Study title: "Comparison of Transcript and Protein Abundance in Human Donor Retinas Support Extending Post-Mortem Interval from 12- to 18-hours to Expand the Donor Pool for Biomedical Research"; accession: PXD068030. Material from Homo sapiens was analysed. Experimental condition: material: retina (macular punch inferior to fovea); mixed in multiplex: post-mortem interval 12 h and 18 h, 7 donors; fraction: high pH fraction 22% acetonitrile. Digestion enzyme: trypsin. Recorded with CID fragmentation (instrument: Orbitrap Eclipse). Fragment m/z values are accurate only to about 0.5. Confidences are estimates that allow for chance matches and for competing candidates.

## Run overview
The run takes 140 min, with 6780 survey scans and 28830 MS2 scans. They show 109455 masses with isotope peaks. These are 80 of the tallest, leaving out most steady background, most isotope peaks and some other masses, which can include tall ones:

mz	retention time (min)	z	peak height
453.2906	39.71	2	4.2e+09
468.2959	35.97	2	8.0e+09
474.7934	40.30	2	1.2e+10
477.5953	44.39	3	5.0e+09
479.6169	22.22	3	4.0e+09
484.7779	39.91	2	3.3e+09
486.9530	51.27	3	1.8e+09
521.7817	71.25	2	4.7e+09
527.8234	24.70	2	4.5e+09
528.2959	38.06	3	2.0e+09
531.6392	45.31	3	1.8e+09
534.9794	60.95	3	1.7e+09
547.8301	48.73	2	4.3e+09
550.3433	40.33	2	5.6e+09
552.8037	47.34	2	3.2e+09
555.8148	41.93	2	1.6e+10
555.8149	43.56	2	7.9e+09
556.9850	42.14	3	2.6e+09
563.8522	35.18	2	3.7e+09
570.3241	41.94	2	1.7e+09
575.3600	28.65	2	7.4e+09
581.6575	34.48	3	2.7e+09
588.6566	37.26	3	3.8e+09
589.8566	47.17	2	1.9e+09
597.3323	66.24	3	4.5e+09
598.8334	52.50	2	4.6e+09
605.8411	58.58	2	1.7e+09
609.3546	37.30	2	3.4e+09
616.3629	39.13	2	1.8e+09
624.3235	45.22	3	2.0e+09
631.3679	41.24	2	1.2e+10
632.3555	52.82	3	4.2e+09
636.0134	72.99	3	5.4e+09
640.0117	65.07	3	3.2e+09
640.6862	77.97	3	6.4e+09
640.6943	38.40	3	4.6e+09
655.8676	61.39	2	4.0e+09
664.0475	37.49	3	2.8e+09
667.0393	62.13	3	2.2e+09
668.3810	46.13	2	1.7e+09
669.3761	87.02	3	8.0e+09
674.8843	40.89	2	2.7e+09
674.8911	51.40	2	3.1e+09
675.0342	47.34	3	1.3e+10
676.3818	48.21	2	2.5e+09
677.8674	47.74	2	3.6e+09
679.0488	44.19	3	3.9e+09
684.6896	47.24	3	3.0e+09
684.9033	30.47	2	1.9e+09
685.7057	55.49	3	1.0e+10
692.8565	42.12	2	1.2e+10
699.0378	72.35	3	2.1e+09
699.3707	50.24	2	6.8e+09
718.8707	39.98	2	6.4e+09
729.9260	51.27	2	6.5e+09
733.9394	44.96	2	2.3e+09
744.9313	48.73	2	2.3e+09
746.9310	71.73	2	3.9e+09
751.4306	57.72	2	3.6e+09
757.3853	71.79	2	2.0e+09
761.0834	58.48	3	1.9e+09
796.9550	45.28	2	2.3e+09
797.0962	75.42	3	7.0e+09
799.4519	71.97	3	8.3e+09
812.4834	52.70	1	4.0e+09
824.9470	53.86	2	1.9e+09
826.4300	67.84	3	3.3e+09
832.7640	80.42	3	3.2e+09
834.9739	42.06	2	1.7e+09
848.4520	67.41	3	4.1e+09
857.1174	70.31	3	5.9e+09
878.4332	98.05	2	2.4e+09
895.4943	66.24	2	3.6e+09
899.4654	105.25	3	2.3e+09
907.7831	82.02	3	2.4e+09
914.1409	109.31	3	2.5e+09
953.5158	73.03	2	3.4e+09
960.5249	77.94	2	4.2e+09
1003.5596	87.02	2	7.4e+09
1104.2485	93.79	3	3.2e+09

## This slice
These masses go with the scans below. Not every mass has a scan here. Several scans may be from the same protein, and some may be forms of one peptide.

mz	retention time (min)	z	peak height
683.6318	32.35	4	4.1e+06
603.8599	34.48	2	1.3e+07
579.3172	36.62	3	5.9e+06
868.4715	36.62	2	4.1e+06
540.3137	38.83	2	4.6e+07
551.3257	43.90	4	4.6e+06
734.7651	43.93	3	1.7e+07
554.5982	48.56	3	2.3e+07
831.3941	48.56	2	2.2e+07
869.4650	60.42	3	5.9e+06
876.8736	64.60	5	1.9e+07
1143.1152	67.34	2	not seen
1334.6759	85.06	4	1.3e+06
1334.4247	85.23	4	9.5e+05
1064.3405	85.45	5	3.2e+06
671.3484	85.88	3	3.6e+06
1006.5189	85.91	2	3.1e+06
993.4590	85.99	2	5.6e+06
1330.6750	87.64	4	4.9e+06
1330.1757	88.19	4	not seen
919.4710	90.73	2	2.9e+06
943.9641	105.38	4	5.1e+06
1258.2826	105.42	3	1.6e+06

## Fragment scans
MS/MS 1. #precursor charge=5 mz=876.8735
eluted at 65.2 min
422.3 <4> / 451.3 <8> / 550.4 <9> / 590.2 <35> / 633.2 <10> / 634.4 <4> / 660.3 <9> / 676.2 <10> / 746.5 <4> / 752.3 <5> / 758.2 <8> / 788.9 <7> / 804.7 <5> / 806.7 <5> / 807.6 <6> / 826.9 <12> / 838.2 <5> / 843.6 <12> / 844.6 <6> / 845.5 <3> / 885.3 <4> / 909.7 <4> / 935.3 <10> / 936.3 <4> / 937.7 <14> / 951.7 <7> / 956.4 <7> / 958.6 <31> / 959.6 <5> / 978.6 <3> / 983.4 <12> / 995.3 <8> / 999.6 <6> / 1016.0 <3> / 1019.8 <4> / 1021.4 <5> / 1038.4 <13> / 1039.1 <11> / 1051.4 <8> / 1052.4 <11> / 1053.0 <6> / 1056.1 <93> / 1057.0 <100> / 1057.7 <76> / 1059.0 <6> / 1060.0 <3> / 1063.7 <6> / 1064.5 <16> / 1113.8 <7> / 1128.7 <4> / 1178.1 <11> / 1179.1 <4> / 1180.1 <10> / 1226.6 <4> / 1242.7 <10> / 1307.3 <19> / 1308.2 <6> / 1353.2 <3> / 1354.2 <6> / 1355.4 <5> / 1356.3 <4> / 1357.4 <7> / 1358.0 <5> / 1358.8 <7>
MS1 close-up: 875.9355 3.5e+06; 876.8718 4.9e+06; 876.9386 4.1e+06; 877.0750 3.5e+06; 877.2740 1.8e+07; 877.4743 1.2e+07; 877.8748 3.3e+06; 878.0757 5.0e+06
Assignment: (tmtpro)-VTEGTIREEQEYEEEVEEEPRPAAK(tmtpro)PPVVK(tmtpro)
ID confidence: very strong, 99%
Also possible: none
Source protein: a variant or close relative of Band 4.1-like protein 2 (EPB41L2, O43491)
Fragment annotation: 1307.3: b19 2+; 1064.5: y22 3+ or b15 2+; 843.6: y5; 1178.1: b17 2+; 1242.7: b18 2+; 935.3: b13 2+; 1180.1: b25 3+; 550.4: y2; 660.3: b9 2+; 758.2: y9 2+; 451.3: y1; 1113.8: b16 2+; 844.6: y5 isotope; 999.6: b14 2+; 422.3: y5 2+; 746.5: y4

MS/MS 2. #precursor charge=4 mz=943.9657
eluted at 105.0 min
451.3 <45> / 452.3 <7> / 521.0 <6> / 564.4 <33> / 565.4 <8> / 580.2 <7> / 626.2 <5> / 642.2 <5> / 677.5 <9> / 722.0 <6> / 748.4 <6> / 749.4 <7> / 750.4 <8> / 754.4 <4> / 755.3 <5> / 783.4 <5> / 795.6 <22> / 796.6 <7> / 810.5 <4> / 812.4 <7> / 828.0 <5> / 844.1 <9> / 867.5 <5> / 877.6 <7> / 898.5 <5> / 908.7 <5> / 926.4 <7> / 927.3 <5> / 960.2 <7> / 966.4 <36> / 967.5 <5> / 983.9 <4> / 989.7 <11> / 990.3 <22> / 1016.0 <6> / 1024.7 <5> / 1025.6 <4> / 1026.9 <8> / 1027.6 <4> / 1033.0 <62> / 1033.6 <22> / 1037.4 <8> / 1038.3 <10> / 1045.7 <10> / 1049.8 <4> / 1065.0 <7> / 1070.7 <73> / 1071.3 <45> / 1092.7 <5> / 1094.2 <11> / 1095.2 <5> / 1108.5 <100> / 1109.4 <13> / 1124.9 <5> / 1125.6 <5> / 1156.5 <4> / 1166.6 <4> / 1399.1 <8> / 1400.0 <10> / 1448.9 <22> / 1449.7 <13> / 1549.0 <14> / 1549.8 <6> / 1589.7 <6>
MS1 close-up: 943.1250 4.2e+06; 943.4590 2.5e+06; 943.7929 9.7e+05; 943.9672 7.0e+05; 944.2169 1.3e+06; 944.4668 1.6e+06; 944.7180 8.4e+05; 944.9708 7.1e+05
Assignment: (tmtpro)-EAMFDDDADQFPDDLSLDHSDLVAELLK(tmtpro)
ID confidence: strong, 90%
Also possible: none
Source protein: CLIP-associating protein 2 (CLASP2, O75122)
Fragment annotation: 451.3: y1; 564.4: y2; 1448.9: b23 2+; 795.6: b11 2+; 1549.0: b25 2+; 677.5: y3; 844.1: b12 2+; 1399.1: b22 2+; 565.4: y2 isotope; 452.3: y1 isotope; 877.6: y5; 1589.7: b11; 1092.7: y17 2+; 783.4: b4; 898.5: b5

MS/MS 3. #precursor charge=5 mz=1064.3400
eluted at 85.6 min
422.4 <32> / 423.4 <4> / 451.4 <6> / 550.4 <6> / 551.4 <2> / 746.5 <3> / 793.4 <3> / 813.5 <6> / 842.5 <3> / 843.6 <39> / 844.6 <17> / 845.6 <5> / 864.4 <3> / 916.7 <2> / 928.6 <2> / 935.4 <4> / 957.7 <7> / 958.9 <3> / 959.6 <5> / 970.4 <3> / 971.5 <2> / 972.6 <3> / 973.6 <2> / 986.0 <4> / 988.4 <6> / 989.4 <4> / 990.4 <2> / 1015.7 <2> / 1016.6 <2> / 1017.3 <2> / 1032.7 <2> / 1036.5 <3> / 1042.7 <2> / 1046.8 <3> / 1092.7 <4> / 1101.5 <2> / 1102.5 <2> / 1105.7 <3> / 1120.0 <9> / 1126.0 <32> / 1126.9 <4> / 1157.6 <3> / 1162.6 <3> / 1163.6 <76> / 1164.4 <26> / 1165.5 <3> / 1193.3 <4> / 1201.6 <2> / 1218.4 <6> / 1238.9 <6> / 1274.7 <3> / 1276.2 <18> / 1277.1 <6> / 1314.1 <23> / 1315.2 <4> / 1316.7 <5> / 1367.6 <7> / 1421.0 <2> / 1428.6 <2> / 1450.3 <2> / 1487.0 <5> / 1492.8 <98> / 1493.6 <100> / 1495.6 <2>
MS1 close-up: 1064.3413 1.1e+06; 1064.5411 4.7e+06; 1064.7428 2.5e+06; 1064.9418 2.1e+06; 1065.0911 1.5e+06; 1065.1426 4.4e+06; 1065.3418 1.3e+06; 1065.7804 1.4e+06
Assignment: (tmtpro)-QDMGEEAEEEPQK(tmtpro)VN(deam)GEVSHVDIDVLPQIIC(cam)C(cam)SEPPVVK(tmtpro)
ID confidence: moderate, 80%
Also possible: something unlisted (very weak, 20%)
Source protein: Band 4.1-like protein 2 (EPB41L2, O43491), if the peptide is right
Fragment annotation: 1492.8: y10; 1163.6: b26 3+; 843.6: y5; 1126.0: b25 3+; 422.4: y5 2+; 1314.1: b30 3+; 1276.2: b29 3+; 844.6: y5 isotope; 1120.0: b25-H2O 3+ or b25-NH3 3+; 550.4: y2; 451.4: y1; 746.5: y4; 1042.7: y7-NH3; 551.4: y2 isotope

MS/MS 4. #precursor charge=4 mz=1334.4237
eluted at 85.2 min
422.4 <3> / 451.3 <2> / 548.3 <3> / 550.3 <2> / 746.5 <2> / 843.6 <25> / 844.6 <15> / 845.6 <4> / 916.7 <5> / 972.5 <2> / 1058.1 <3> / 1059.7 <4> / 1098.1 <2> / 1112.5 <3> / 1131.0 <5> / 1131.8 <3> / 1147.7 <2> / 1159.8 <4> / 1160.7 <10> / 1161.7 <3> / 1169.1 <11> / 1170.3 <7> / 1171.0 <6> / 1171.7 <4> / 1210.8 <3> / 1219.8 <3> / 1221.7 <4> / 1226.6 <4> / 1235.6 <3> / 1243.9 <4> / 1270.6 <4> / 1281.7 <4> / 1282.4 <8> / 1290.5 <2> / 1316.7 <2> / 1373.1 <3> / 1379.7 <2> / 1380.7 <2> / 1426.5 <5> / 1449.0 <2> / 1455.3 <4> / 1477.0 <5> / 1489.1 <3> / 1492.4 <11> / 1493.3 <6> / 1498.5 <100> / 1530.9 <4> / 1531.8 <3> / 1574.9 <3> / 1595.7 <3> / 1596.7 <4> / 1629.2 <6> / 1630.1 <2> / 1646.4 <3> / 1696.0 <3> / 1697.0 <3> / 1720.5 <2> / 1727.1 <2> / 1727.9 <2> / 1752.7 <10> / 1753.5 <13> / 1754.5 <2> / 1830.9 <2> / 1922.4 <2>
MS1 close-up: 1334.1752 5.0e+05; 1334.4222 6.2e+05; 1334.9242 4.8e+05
Assignment: (tmtpro)-QDM(ox)GEEAEEEPQ(deam)K(tmtpro)VNGEVSHVDIDVLPQIIC(cam)C(cam)SEPPVVK(tmtpro) selected as M+1
ID confidence: moderate, 65%
Also possible: (tmtpro)-QDM(ox)GEEAEEEPQK(tmtpro)VN(deam)GEVSHVDIDVLPQ(deam)IIC(cam)C(cam)SEPPVVK(tmtpro) (very weak, 10%); (tmtpro)-QDM(ox)GEEAEEEPQ(deam)K(tmtpro)VN(deam)GEVSHVDIDVLPQIIC(cam)C(cam)SEPPVVK(tmtpro) (very weak, 10%); (tmtpro)-Q(deam)DM(ox)GEEAEEEPQK(tmtpro)VNGEVSHVDIDVLPQIIC(cam)C(cam)SEPPVVK(tmtpro) selected as M+1 (very weak, 5%)
Source protein: Band 4.1-like protein 2 (EPB41L2, O43491)
Fragment annotation (best match): 843.6: y5; 844.6: y5 isotope; 1752.7: b26 2+; 1059.7: y7; 1219.8: y8; 548.3: b2; 422.4: y5 2+; 1696.0: b25 2+; 1646.4: b24 2+; 451.3: y1; 1379.7: y9; 1830.9: y13; 1380.7: y9 isotope; 550.3: y2; 746.5: y4

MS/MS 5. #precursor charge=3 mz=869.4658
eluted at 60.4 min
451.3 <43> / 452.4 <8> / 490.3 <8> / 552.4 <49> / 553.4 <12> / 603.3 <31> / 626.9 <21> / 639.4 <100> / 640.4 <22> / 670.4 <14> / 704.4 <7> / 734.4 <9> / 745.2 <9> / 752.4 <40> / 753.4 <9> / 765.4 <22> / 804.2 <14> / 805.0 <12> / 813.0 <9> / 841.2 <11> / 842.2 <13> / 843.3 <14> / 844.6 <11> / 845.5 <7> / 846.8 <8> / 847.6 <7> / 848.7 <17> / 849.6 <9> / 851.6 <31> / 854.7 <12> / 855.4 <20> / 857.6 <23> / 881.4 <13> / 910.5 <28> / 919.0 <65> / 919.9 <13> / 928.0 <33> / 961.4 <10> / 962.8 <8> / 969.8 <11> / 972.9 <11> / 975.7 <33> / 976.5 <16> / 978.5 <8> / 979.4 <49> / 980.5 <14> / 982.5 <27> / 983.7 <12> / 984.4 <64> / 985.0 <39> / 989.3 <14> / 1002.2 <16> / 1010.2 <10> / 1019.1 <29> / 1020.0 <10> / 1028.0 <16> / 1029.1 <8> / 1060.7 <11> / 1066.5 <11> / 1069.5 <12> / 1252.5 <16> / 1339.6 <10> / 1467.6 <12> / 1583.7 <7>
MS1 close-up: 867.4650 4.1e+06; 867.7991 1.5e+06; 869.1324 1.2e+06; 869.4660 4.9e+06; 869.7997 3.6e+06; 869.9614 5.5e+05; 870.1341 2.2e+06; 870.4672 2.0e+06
Assignment: (tmtpro)-TEMVTISDASQR(cit)TEISTK(tmtpro)
ID confidence: strong, 90%
Also possible: none
Source protein: Band 4.1-like protein 2 (EPB41L2, O43491)
Fragment annotation: 639.4: y3; 919.0: b14-H2O 2+; 984.4: b15 2+; 979.4: b6; 552.4: y2; 451.3: y1; 752.4: y4; 975.7: b15-H2O 2+; 928.0: b14 2+; 1019.1: b16-H2O 2+; 982.5: y6; 640.4: y3 isotope; 765.4: b4; 626.9: b9 2+; 1252.5: b9; 980.5: b6 isotope; 670.4: b10 2+; 881.4: y5; 1467.6: b11; 553.4: y2 isotope; 1069.5: b17-H2O 2+; 983.7: y6 isotope; 1066.5: b7; 1339.6: b10; 753.4: y4 isotope; 813.0: b12 2+; 452.4: y1 isotope; 490.3: b6 2+; 704.4: y10-H2O 2+

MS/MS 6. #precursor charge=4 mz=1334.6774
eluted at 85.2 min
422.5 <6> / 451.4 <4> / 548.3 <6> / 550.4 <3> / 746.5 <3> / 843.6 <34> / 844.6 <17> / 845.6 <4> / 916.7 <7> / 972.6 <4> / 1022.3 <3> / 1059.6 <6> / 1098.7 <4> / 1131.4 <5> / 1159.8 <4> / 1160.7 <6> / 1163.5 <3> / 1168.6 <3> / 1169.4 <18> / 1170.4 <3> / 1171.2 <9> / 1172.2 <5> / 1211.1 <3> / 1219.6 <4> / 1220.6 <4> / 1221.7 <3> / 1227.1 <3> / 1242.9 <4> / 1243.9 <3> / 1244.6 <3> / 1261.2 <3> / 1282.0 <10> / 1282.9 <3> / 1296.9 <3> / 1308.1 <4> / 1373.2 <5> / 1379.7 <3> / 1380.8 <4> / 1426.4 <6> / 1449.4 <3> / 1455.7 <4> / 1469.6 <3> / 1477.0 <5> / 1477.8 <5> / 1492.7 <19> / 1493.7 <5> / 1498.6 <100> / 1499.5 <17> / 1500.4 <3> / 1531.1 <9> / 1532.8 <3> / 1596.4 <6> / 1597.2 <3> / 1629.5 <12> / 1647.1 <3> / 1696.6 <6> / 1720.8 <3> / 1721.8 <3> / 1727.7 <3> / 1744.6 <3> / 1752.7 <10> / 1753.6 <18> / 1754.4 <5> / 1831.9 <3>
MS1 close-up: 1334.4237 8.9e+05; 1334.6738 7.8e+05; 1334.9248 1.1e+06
Assignment: (tmtpro)-QDM(ox)GEEAEEEPQK(tmtpro)VN(deam)GEVSHVDIDVLPQIIC(cam)C(cam)SEPPVVK(tmtpro) selected as M+2
ID confidence: weak, 45%
Also possible: (tmtpro)-QDM(ox)GEEAEEEPQK(tmtpro)VNGEVSHVDIDVLPQIIC(cam)C(cam)SEPPVVK(tmtpro) selected as M+3 (very weak, 20%); (tmtpro)-QDM(ox)GEEAEEEPQK(tmtpro)VNGEVSHVDIDVLPQ(deam)IIC(cam)C(cam)SEPPVVK(tmtpro) selected as M+2 (very weak, 5%); something unlisted (very weak, 30%)
A deamidated peptide is hard to tell from a heavier isotope of the unmodified one.
Source protein: Band 4.1-like protein 2 (EPB41L2, O43491), if the peptide is right
Fragment annotation (best match): 843.6: y5; 1492.7: y10; 844.6: y5 isotope; 1752.7: b26 2+; 548.3: b2; 1059.6: y7; 422.5: y5 2+; 1493.7: y10 isotope; 451.4: y1; 1219.6: y8; 746.5: y4; 550.4: y2; 1379.7: y9; 1469.6: y23 2+

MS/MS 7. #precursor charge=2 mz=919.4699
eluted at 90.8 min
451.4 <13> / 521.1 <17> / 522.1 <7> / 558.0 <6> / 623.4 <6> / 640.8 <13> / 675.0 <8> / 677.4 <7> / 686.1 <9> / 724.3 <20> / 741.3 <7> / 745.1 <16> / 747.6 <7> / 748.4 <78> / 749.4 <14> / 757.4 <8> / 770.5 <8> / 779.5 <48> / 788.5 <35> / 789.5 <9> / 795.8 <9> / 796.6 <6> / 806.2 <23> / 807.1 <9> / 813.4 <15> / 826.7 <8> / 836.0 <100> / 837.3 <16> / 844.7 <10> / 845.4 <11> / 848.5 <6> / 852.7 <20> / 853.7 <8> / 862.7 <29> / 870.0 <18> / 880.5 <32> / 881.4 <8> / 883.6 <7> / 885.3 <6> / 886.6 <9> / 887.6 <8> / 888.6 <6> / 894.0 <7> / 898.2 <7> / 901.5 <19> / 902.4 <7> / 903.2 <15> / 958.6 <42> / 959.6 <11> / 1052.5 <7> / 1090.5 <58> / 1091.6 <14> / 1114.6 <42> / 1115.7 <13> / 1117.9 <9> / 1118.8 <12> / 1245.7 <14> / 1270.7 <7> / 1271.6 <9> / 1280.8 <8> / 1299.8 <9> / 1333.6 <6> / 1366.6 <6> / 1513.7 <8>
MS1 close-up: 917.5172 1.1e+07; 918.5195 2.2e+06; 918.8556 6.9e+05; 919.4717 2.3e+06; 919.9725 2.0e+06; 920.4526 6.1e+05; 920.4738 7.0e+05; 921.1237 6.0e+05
Assignment: (tmtpro)-SLDGAPIGVMDQSLM
ID confidence: very strong, 99%
Also possible: none
Source protein: Band 4.1-like protein 2 (EPB41L2, O43491)
Fragment annotation: 748.4: b5; 1090.5: y10; 958.6: b7; 1114.6: b9; 880.5: y8; 724.3: y6; 1245.7: b10; 1091.6: y10 isotope; 749.4: b5 isotope; 1115.7: b9 isotope; 845.4: b6; 959.6: b7 isotope; 881.4: y8 isotope; 677.4: b4; 1333.6: y13

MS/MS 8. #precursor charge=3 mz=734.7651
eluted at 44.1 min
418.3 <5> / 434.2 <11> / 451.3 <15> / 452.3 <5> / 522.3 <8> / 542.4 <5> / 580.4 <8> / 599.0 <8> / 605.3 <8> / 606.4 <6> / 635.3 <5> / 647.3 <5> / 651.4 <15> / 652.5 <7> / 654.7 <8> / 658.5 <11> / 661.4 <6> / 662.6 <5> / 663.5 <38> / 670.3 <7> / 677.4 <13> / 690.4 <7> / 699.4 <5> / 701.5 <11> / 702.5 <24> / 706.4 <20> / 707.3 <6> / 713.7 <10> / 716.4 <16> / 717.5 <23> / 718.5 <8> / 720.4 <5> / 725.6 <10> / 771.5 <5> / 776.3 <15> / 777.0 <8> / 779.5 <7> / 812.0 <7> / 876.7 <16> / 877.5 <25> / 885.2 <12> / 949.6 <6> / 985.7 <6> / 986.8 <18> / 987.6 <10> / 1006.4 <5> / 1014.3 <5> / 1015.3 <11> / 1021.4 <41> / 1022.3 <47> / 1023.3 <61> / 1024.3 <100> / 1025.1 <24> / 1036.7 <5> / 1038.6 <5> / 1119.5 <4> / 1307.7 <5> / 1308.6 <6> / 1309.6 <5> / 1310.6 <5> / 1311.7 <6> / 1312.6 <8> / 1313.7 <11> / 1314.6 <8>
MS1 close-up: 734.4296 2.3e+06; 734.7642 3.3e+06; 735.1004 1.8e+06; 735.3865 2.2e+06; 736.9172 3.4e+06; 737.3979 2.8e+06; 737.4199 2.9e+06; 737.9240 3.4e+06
Assignment: (tmtpro)-EVQTN(deam)ELK(tmtpro)AEK(tmtpro)
ID confidence: strong, 95%
Also possible: none
Source protein: Band 4.1-like protein 2 (EPB41L2, O43491)
Fragment annotation: 663.5: y6 2+; 877.5: b5; 876.7: b10 2+; 451.3: y1; 651.4: y3; 776.3: b8 2+; 885.2: y10 2+; 434.2: b1; 580.4: y2; 599.0: y5 2+; 812.0: b9 2+; 652.5: y3 isotope; 661.4: b3; 1006.4: b6; 542.4: y4 2+; 452.3: y1 isotope; 771.5: y8 2+; 1119.5: b7

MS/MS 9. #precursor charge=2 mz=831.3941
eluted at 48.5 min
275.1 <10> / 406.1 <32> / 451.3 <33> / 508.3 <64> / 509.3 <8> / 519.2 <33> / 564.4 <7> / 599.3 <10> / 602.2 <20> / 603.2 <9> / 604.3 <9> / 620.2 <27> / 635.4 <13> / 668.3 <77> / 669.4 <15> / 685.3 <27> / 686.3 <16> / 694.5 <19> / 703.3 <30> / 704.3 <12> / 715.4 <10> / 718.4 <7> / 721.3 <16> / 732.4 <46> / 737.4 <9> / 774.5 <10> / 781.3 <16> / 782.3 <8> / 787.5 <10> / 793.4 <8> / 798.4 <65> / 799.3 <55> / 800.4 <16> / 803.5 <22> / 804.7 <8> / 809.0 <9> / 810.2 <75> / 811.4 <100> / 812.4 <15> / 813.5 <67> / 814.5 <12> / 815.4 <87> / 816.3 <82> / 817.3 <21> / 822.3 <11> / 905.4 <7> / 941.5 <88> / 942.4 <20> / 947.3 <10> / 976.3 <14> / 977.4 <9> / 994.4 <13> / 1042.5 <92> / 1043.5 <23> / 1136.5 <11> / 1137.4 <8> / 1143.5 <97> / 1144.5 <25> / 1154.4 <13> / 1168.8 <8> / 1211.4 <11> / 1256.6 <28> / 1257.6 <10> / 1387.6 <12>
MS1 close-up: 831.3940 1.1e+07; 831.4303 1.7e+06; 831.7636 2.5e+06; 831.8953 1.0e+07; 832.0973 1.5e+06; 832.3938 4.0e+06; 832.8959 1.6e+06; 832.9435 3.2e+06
Assignment: NC(cam)MLTTIC(cam)C(cam)GK(tmtpro)
ID confidence: very strong, 99%
Also possible: none
Source protein: Rhodopsin (RHO, P08100)
Fragment annotation: 811.4: y4-NH3; 1143.5: y7; 1042.5: y6; 941.5: y5; 668.3: y3; 508.3: y2; 519.2: b4; 451.3: y1; 406.1: b3; 703.3: b6-H2O; 1256.6: y8; 620.2: b5; 1144.5: y7 isotope; 1043.5: y6 isotope; 602.2: b5-H2O; 942.4: y5 isotope; 694.5: y9 2+; 721.3: b6; 669.4: y3 isotope; 812.4: y4-NH3 isotope; 976.3: b8-H2O; 994.4: b8; 1154.4: b9; 1387.6: y9; 822.3: parent-H2O 2+; 1136.5: b9-H2O; 1211.4: b10; 1257.6: y8 isotope; 774.5: y10 2+; 275.1: b2; 509.3: y2 isotope

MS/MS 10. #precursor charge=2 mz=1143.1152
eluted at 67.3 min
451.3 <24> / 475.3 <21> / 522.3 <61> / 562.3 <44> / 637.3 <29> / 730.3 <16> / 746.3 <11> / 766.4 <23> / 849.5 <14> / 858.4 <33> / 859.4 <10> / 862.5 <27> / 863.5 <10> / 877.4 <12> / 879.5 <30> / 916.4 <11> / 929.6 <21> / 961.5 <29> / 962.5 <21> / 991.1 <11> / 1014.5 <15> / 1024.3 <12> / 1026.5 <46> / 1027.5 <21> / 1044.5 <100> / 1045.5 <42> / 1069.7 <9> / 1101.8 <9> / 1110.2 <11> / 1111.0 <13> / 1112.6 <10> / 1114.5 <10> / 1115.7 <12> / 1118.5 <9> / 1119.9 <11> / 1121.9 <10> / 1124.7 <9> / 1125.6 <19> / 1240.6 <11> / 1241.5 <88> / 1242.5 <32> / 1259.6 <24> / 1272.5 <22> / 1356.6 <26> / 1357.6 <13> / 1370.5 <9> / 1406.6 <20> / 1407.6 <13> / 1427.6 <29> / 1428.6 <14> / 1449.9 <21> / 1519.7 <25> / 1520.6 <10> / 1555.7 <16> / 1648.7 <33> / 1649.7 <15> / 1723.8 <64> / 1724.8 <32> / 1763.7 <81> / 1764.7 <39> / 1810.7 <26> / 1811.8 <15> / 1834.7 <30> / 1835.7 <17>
Assignment: (tmtpro)-GLSPAQADSQFLEN(deam)AK(tmtpro)
ID confidence: very strong, 99%
Also possible: none
Source protein: Band 4.1-like protein 2 (EPB41L2, O43491)
Fragment annotation: 1044.5: b8; 1241.5: y8; 1763.7: b14; 1723.8: y13; 522.3: y2; 1026.5: y6; 562.3: b3; 1045.5: b8 isotope; 1764.7: b14 isotope; 858.4: b6; 1648.7: b13; 1724.8: y13 isotope; 1242.5: y8 isotope; 879.5: y5; 1834.7: b15; 637.3: y3; 1427.6: y10; 862.5: y5-NH3 or y13 2+; 1810.7: y14; 1356.6: y9; 1519.7: b12; 1259.6: b10; 451.3: y1; 766.4: y4; 475.3: b2; 929.6: b7; 1406.6: b11; 1835.7: b15 isotope; 1555.7: y11; 730.3: b5; 1649.7: b13 isotope; 1811.8: y14 isotope; 1428.6: y10 isotope; 1407.6: b11 isotope; 1357.6: y9 isotope; 859.4: b6 isotope; 1114.5: b9-NH3; 1520.6: b12 isotope

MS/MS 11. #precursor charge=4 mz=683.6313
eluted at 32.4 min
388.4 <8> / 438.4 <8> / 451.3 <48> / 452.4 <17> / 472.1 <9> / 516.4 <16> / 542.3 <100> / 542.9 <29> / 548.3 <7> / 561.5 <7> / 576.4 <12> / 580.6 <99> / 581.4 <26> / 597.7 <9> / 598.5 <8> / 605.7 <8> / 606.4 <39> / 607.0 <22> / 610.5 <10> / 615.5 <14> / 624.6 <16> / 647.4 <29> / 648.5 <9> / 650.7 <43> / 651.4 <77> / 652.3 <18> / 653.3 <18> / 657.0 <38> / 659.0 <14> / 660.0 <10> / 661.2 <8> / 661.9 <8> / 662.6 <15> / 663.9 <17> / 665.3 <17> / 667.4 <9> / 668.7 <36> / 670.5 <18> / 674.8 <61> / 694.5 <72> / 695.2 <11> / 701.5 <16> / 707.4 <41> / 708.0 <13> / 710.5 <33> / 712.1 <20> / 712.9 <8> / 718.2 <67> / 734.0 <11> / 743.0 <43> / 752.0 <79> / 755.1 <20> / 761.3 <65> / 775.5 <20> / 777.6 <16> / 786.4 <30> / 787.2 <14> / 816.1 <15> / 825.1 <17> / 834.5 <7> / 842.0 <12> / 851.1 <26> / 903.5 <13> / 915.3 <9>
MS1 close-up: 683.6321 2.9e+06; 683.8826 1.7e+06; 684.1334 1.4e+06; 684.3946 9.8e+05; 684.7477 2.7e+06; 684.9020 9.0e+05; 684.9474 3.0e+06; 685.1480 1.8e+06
Assignment: (tmtpro)-EAAAQQQESATTQK(tmtpro)AEK(tmtpro)
ID confidence: very strong, 99%
Also possible: none
Source protein: Rhodopsin (RHO, P08100)
Fragment annotation: 752.0: b12-H2O 2+; 651.4: y3; 761.3: b12 2+; 451.3: y1; 743.0: y8 2+; 606.4: y5 2+; 657.0: y6 2+; 710.5: b11 2+; 786.4: y9 2+; 647.4: b4; 851.1: y10 2+; 775.5: b5; 652.3: y3 isotope; 825.1: b13 2+; 452.4: y1 isotope; 624.6: b9 2+; 903.5: b6; 576.4: b3; 915.3: y11 2+; 648.5: b4 isotope; 548.3: a3

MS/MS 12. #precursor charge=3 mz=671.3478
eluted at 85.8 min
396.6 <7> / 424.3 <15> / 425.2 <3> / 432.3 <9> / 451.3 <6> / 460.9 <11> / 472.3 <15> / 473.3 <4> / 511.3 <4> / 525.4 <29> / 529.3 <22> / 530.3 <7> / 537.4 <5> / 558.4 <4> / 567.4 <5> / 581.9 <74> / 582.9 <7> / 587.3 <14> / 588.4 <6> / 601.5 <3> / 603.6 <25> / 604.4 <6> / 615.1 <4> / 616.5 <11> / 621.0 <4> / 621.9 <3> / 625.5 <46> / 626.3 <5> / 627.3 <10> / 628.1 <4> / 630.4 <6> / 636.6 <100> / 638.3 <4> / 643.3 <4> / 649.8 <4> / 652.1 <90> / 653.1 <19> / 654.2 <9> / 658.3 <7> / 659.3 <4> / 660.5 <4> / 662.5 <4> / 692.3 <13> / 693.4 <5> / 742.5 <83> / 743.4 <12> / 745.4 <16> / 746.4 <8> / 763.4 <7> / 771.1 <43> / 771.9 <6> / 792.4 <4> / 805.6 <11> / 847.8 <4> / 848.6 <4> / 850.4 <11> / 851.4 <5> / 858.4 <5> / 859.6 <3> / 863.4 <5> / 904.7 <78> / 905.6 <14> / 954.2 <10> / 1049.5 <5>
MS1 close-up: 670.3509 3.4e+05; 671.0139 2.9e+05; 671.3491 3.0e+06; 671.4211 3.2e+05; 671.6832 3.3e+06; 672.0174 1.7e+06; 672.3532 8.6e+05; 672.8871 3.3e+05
Assignment: (tmtpro)-DFPGAAGEISAYGPGLVS
ID confidence: very strong, 99%
Also possible: none
Source protein: Band 4.1-like protein 2 (EPB41L2, O43491)
Fragment annotation: 652.1: b11-H2O 2+; 742.5: b12 2+; 904.7: b16 2+; 581.9: b9 2+; 625.5: b10 2+; 771.1: b13 2+; 525.4: b8 2+; 529.3: y6; 745.4: y8-H2O; 472.3: y5; 692.3: y7; 616.5: b10-H2O 2+; 460.9: b7 2+; 850.4: y9; 954.2: b17 2+; 432.3: b6 2+; 746.4: y8-H2O isotope; 530.3: y6 isotope; 763.4: y8; 863.4: b6; 567.4: b2; 1049.5: b8; 851.4: y9 isotope; 693.4: y7 isotope; 473.3: y5 isotope; 511.3: y6-H2O; 792.4: b5

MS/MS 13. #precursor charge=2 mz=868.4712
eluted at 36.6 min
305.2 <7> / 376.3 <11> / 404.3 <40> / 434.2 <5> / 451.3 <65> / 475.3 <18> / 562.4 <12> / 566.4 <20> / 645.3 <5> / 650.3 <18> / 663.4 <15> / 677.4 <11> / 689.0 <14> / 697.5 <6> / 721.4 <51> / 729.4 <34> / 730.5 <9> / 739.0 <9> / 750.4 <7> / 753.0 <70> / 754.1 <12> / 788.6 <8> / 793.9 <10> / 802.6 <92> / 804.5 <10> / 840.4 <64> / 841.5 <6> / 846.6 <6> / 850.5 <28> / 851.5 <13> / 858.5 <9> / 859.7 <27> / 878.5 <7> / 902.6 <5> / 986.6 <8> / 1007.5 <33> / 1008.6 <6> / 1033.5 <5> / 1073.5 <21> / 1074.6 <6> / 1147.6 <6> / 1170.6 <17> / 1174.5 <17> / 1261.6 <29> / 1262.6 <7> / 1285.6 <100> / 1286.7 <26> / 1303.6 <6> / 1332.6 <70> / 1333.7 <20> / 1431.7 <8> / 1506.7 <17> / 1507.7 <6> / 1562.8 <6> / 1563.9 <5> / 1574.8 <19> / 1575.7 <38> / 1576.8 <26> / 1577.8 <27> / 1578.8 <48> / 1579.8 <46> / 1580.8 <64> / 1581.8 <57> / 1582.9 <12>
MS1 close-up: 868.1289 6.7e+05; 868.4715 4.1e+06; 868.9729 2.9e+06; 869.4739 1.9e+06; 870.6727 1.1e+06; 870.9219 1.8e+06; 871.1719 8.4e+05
Assignment: (tmtpro)-VASTSQEYDK(tmtpro)
ID confidence: very strong, 99%
Also possible: none
Source protein: Cyclin-G-associated kinase (GAK, O14976)
Fragment annotation: 1285.6: b9; 1332.6: y9; 451.3: y1; 840.4: y4-H2O; 404.3: b1; 729.4: y3; 1007.5: b7; 1261.6: y8; 850.5: a6; 859.7: parent-H2O 2+; 1286.7: b9 isotope; 1073.5: y6; 566.4: y2; 1333.7: y9 isotope; 475.3: b2; 1174.5: y7; 1170.6: b8; 663.4: b4; 562.4: b3; 376.3: a1; 730.5: y3 isotope; 858.5: y4; 986.6: y5; 750.4: b5; 1262.6: y8 isotope; 878.5: b6; 1074.6: y6 isotope; 1008.6: b7 isotope; 645.3: b4-H2O; 434.2: y1-NH3

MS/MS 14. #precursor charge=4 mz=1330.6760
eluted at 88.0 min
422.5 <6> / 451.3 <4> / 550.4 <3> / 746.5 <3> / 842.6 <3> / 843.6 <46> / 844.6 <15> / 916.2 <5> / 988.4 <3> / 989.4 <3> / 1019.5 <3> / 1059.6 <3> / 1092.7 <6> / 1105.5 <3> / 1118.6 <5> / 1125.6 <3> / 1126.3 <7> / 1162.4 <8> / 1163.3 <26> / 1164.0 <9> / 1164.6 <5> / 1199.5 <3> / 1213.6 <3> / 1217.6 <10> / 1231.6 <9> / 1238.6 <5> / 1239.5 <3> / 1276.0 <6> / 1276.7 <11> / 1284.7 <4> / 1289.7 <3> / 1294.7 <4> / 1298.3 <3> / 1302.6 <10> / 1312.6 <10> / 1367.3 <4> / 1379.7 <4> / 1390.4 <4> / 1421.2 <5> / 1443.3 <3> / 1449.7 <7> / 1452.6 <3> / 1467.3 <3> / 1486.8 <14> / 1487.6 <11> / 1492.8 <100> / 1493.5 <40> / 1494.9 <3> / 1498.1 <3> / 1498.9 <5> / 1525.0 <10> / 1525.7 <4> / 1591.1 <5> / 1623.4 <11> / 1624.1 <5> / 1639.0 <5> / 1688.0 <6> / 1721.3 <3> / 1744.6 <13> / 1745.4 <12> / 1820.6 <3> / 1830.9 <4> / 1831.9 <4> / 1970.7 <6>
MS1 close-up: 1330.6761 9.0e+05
Assignment: (tmtpro)-QDMGEEAEEEPQK(tmtpro)VN(deam)GEVSHVDIDVLPQIIC(cam)C(cam)SEPPVVK(tmtpro) selected as M+2
ID confidence: moderate, 75%
Also possible: (tmtpro)-QDMGEEAEEEPQ(deam)K(tmtpro)VNGEVSHVDIDVLPQIIC(cam)C(cam)SEPPVVK(tmtpro) selected as M+2 (very weak, 10%); something unlisted (very weak, 15%)
Source protein: Band 4.1-like protein 2 (EPB41L2, O43491)
Fragment annotation (best match): 1492.8: y10; 843.6: y5; 844.6: y5 isotope; 1486.8: b34-H2O 3+ or b34-NH3 3+; 1744.6: b26 2+; 1623.4: b38 3+ or y38-H2O 3+; 1302.6: y20-H2O 2+; 1162.4: b15 2+; 1688.0: b25 2+; 422.5: y5 2+; 916.2: y13 2+; 451.3: y1; 1831.9: y13 isotope; 1379.7: y9; 1830.9: y13; 746.5: y4; 1059.6: y7; 550.4: y2; 1498.1: y24 2+; 1452.6: b10

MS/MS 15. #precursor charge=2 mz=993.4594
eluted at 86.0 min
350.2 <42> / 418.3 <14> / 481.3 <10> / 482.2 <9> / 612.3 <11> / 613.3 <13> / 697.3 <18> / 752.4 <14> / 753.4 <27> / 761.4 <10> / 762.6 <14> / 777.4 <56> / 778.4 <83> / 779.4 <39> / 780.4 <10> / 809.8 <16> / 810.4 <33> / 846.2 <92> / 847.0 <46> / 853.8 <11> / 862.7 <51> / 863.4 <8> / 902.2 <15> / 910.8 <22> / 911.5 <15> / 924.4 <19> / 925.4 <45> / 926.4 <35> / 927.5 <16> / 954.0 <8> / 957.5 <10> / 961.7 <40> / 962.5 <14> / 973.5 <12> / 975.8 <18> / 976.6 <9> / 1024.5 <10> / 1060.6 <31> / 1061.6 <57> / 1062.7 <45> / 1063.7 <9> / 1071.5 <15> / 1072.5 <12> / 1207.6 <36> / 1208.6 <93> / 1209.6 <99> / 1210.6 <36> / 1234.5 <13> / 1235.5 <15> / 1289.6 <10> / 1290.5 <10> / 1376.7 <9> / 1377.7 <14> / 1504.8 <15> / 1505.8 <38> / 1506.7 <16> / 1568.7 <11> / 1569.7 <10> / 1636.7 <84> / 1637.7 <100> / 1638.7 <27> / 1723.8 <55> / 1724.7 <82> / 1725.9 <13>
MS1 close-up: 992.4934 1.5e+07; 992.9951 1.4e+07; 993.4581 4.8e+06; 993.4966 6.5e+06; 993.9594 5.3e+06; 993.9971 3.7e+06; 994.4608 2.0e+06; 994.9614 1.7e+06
Assignment: (tmtpro)-DYNPYNYSDSISPF
ID confidence: moderate, 80%
Also possible: something unlisted (very weak, 20%)
Source protein: CLIP-associating protein 2 (CLASP2, O75122), if the peptide is right
Fragment annotation: 1637.7: b11 isotope; 1636.7: b11; 777.4: b4-NH3; 1723.8: b12; 350.2: y3; 697.3: b3; 1071.5: b6; 752.4: y7; 1234.5: b7; 1072.5: b6 isotope; 957.5: b5; 1290.5: y11 isotope; 1289.6: y11

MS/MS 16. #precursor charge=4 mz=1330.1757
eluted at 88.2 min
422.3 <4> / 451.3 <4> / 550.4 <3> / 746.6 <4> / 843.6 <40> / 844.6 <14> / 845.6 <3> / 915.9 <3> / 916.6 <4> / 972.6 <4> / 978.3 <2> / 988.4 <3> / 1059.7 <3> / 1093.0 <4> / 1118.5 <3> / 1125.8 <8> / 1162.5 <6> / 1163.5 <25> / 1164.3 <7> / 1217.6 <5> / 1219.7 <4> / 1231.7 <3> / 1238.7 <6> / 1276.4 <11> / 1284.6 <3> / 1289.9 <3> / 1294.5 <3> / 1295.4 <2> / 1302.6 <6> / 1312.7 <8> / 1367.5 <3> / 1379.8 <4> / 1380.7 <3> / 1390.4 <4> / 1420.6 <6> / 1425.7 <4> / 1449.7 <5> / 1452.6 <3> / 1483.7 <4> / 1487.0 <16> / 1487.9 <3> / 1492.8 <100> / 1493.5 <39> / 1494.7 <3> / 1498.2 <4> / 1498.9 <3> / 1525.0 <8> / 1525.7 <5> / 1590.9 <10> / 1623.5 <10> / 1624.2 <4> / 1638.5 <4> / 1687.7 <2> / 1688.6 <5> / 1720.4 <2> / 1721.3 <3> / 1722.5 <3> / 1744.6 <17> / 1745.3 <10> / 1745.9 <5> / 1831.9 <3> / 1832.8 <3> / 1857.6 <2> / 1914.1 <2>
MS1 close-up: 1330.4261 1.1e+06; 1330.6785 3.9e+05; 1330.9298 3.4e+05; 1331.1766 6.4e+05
Assignment: (tmtpro)-QDMGEEAEEEPQK(tmtpro)VN(deam)GEVSHVDIDVLPQIIC(cam)C(cam)SEPPVVK(tmtpro)
ID confidence: moderate, 70%
Also possible: something unlisted (very weak, 30%)
Source protein: Band 4.1-like protein 2 (EPB41L2, O43491), if the peptide is right
Fragment annotation: 1492.8: y10; 843.6: y5; 1163.5: b26 3+; 1744.6: b26 2+; 844.6: y5 isotope; 1276.4: b29 3+; 1590.9: y37 3+; 1525.0: b35 3+; 1125.8: b25 3+; 422.3: y5 2+; 1219.7: y8; 451.3: y1; 746.6: y4; 1638.5: b24 2+; 1379.8: y9; 550.4: y2; 1059.7: y7; 1452.6: b10; 1380.7: y9 isotope; 1687.7: b25 2+

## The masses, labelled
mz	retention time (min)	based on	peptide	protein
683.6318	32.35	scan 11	(tmtpro)-EAAAQQQESATTQK(tmtpro)AEK(tmtpro)	RHO
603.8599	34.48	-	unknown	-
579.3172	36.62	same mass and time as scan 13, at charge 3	(tmtpro)-VASTSQEYDK(tmtpro)	GAK
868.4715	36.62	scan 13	(tmtpro)-VASTSQEYDK(tmtpro)	GAK
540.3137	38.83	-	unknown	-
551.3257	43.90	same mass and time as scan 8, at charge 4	(tmtpro)-EVQTN(deam)ELK(tmtpro)AEK(tmtpro)	EPB41L2
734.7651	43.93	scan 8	(tmtpro)-EVQTN(deam)ELK(tmtpro)AEK(tmtpro)	EPB41L2
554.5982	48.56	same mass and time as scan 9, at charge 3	NC(cam)MLTTIC(cam)C(cam)GK(tmtpro)	RHO
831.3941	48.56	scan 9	NC(cam)MLTTIC(cam)C(cam)GK(tmtpro)	RHO
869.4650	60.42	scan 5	(tmtpro)-TEMVTISDASQR(cit)TEISTK(tmtpro)	EPB41L2
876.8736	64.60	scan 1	(tmtpro)-VTEGTIREEQEYEEEVEEEPRPAAK(tmtpro)PPVVK(tmtpro)	a variant or close relative of EPB41L2
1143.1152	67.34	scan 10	(tmtpro)-GLSPAQADSQFLEN(deam)AK(tmtpro)	EPB41L2
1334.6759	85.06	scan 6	(tmtpro)-QDM(ox)GEEAEEEPQK(tmtpro)VN(deam)GEVSHVDIDVLPQIIC(cam)C(cam)SEPPVVK(tmtpro) selected as M+2 (only a guess)	EPB41L2, if the peptide is right
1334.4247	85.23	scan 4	(tmtpro)-QDM(ox)GEEAEEEPQ(deam)K(tmtpro)VNGEVSHVDIDVLPQIIC(cam)C(cam)SEPPVVK(tmtpro) selected as M+1 (modification uncertain)	EPB41L2
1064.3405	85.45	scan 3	(tmtpro)-QDMGEEAEEEPQK(tmtpro)VN(deam)GEVSHVDIDVLPQIIC(cam)C(cam)SEPPVVK(tmtpro) (uncertain)	EPB41L2, if the peptide is right
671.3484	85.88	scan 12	(tmtpro)-DFPGAAGEISAYGPGLVS	EPB41L2
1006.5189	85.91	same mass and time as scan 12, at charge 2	(tmtpro)-DFPGAAGEISAYGPGLVS	EPB41L2
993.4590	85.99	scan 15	(tmtpro)-DYNPYNYSDSISPF (uncertain)	CLASP2, if the peptide is right
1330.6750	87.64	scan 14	(tmtpro)-QDMGEEAEEEPQK(tmtpro)VN(deam)GEVSHVDIDVLPQIIC(cam)C(cam)SEPPVVK(tmtpro) selected as M+2 (uncertain)	EPB41L2
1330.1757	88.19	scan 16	(tmtpro)-QDMGEEAEEEPQK(tmtpro)VN(deam)GEVSHVDIDVLPQIIC(cam)C(cam)SEPPVVK(tmtpro) (uncertain)	EPB41L2, if the peptide is right
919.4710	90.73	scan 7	(tmtpro)-SLDGAPIGVMDQSLM	EPB41L2
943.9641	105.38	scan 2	(tmtpro)-EAMFDDDADQFPDDLSLDHSDLVAELLK(tmtpro)	CLASP2
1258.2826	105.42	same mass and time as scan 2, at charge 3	(tmtpro)-EAMFDDDADQFPDDLSLDHSDLVAELLK(tmtpro)	CLASP2

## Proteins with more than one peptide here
- Scans 1, 4, 5, 7, 8, 10, 12 and 14: 7 peptides of Band 4.1-like protein 2 (EPB41L2, O43491) or of its close relatives. Scans 3, 6 and 16 may belong here too.
- Scans 9 and 11: 2 peptides of Rhodopsin (RHO, P08100). These scans cover residues 232-248 and 315-325 of its 348 residues.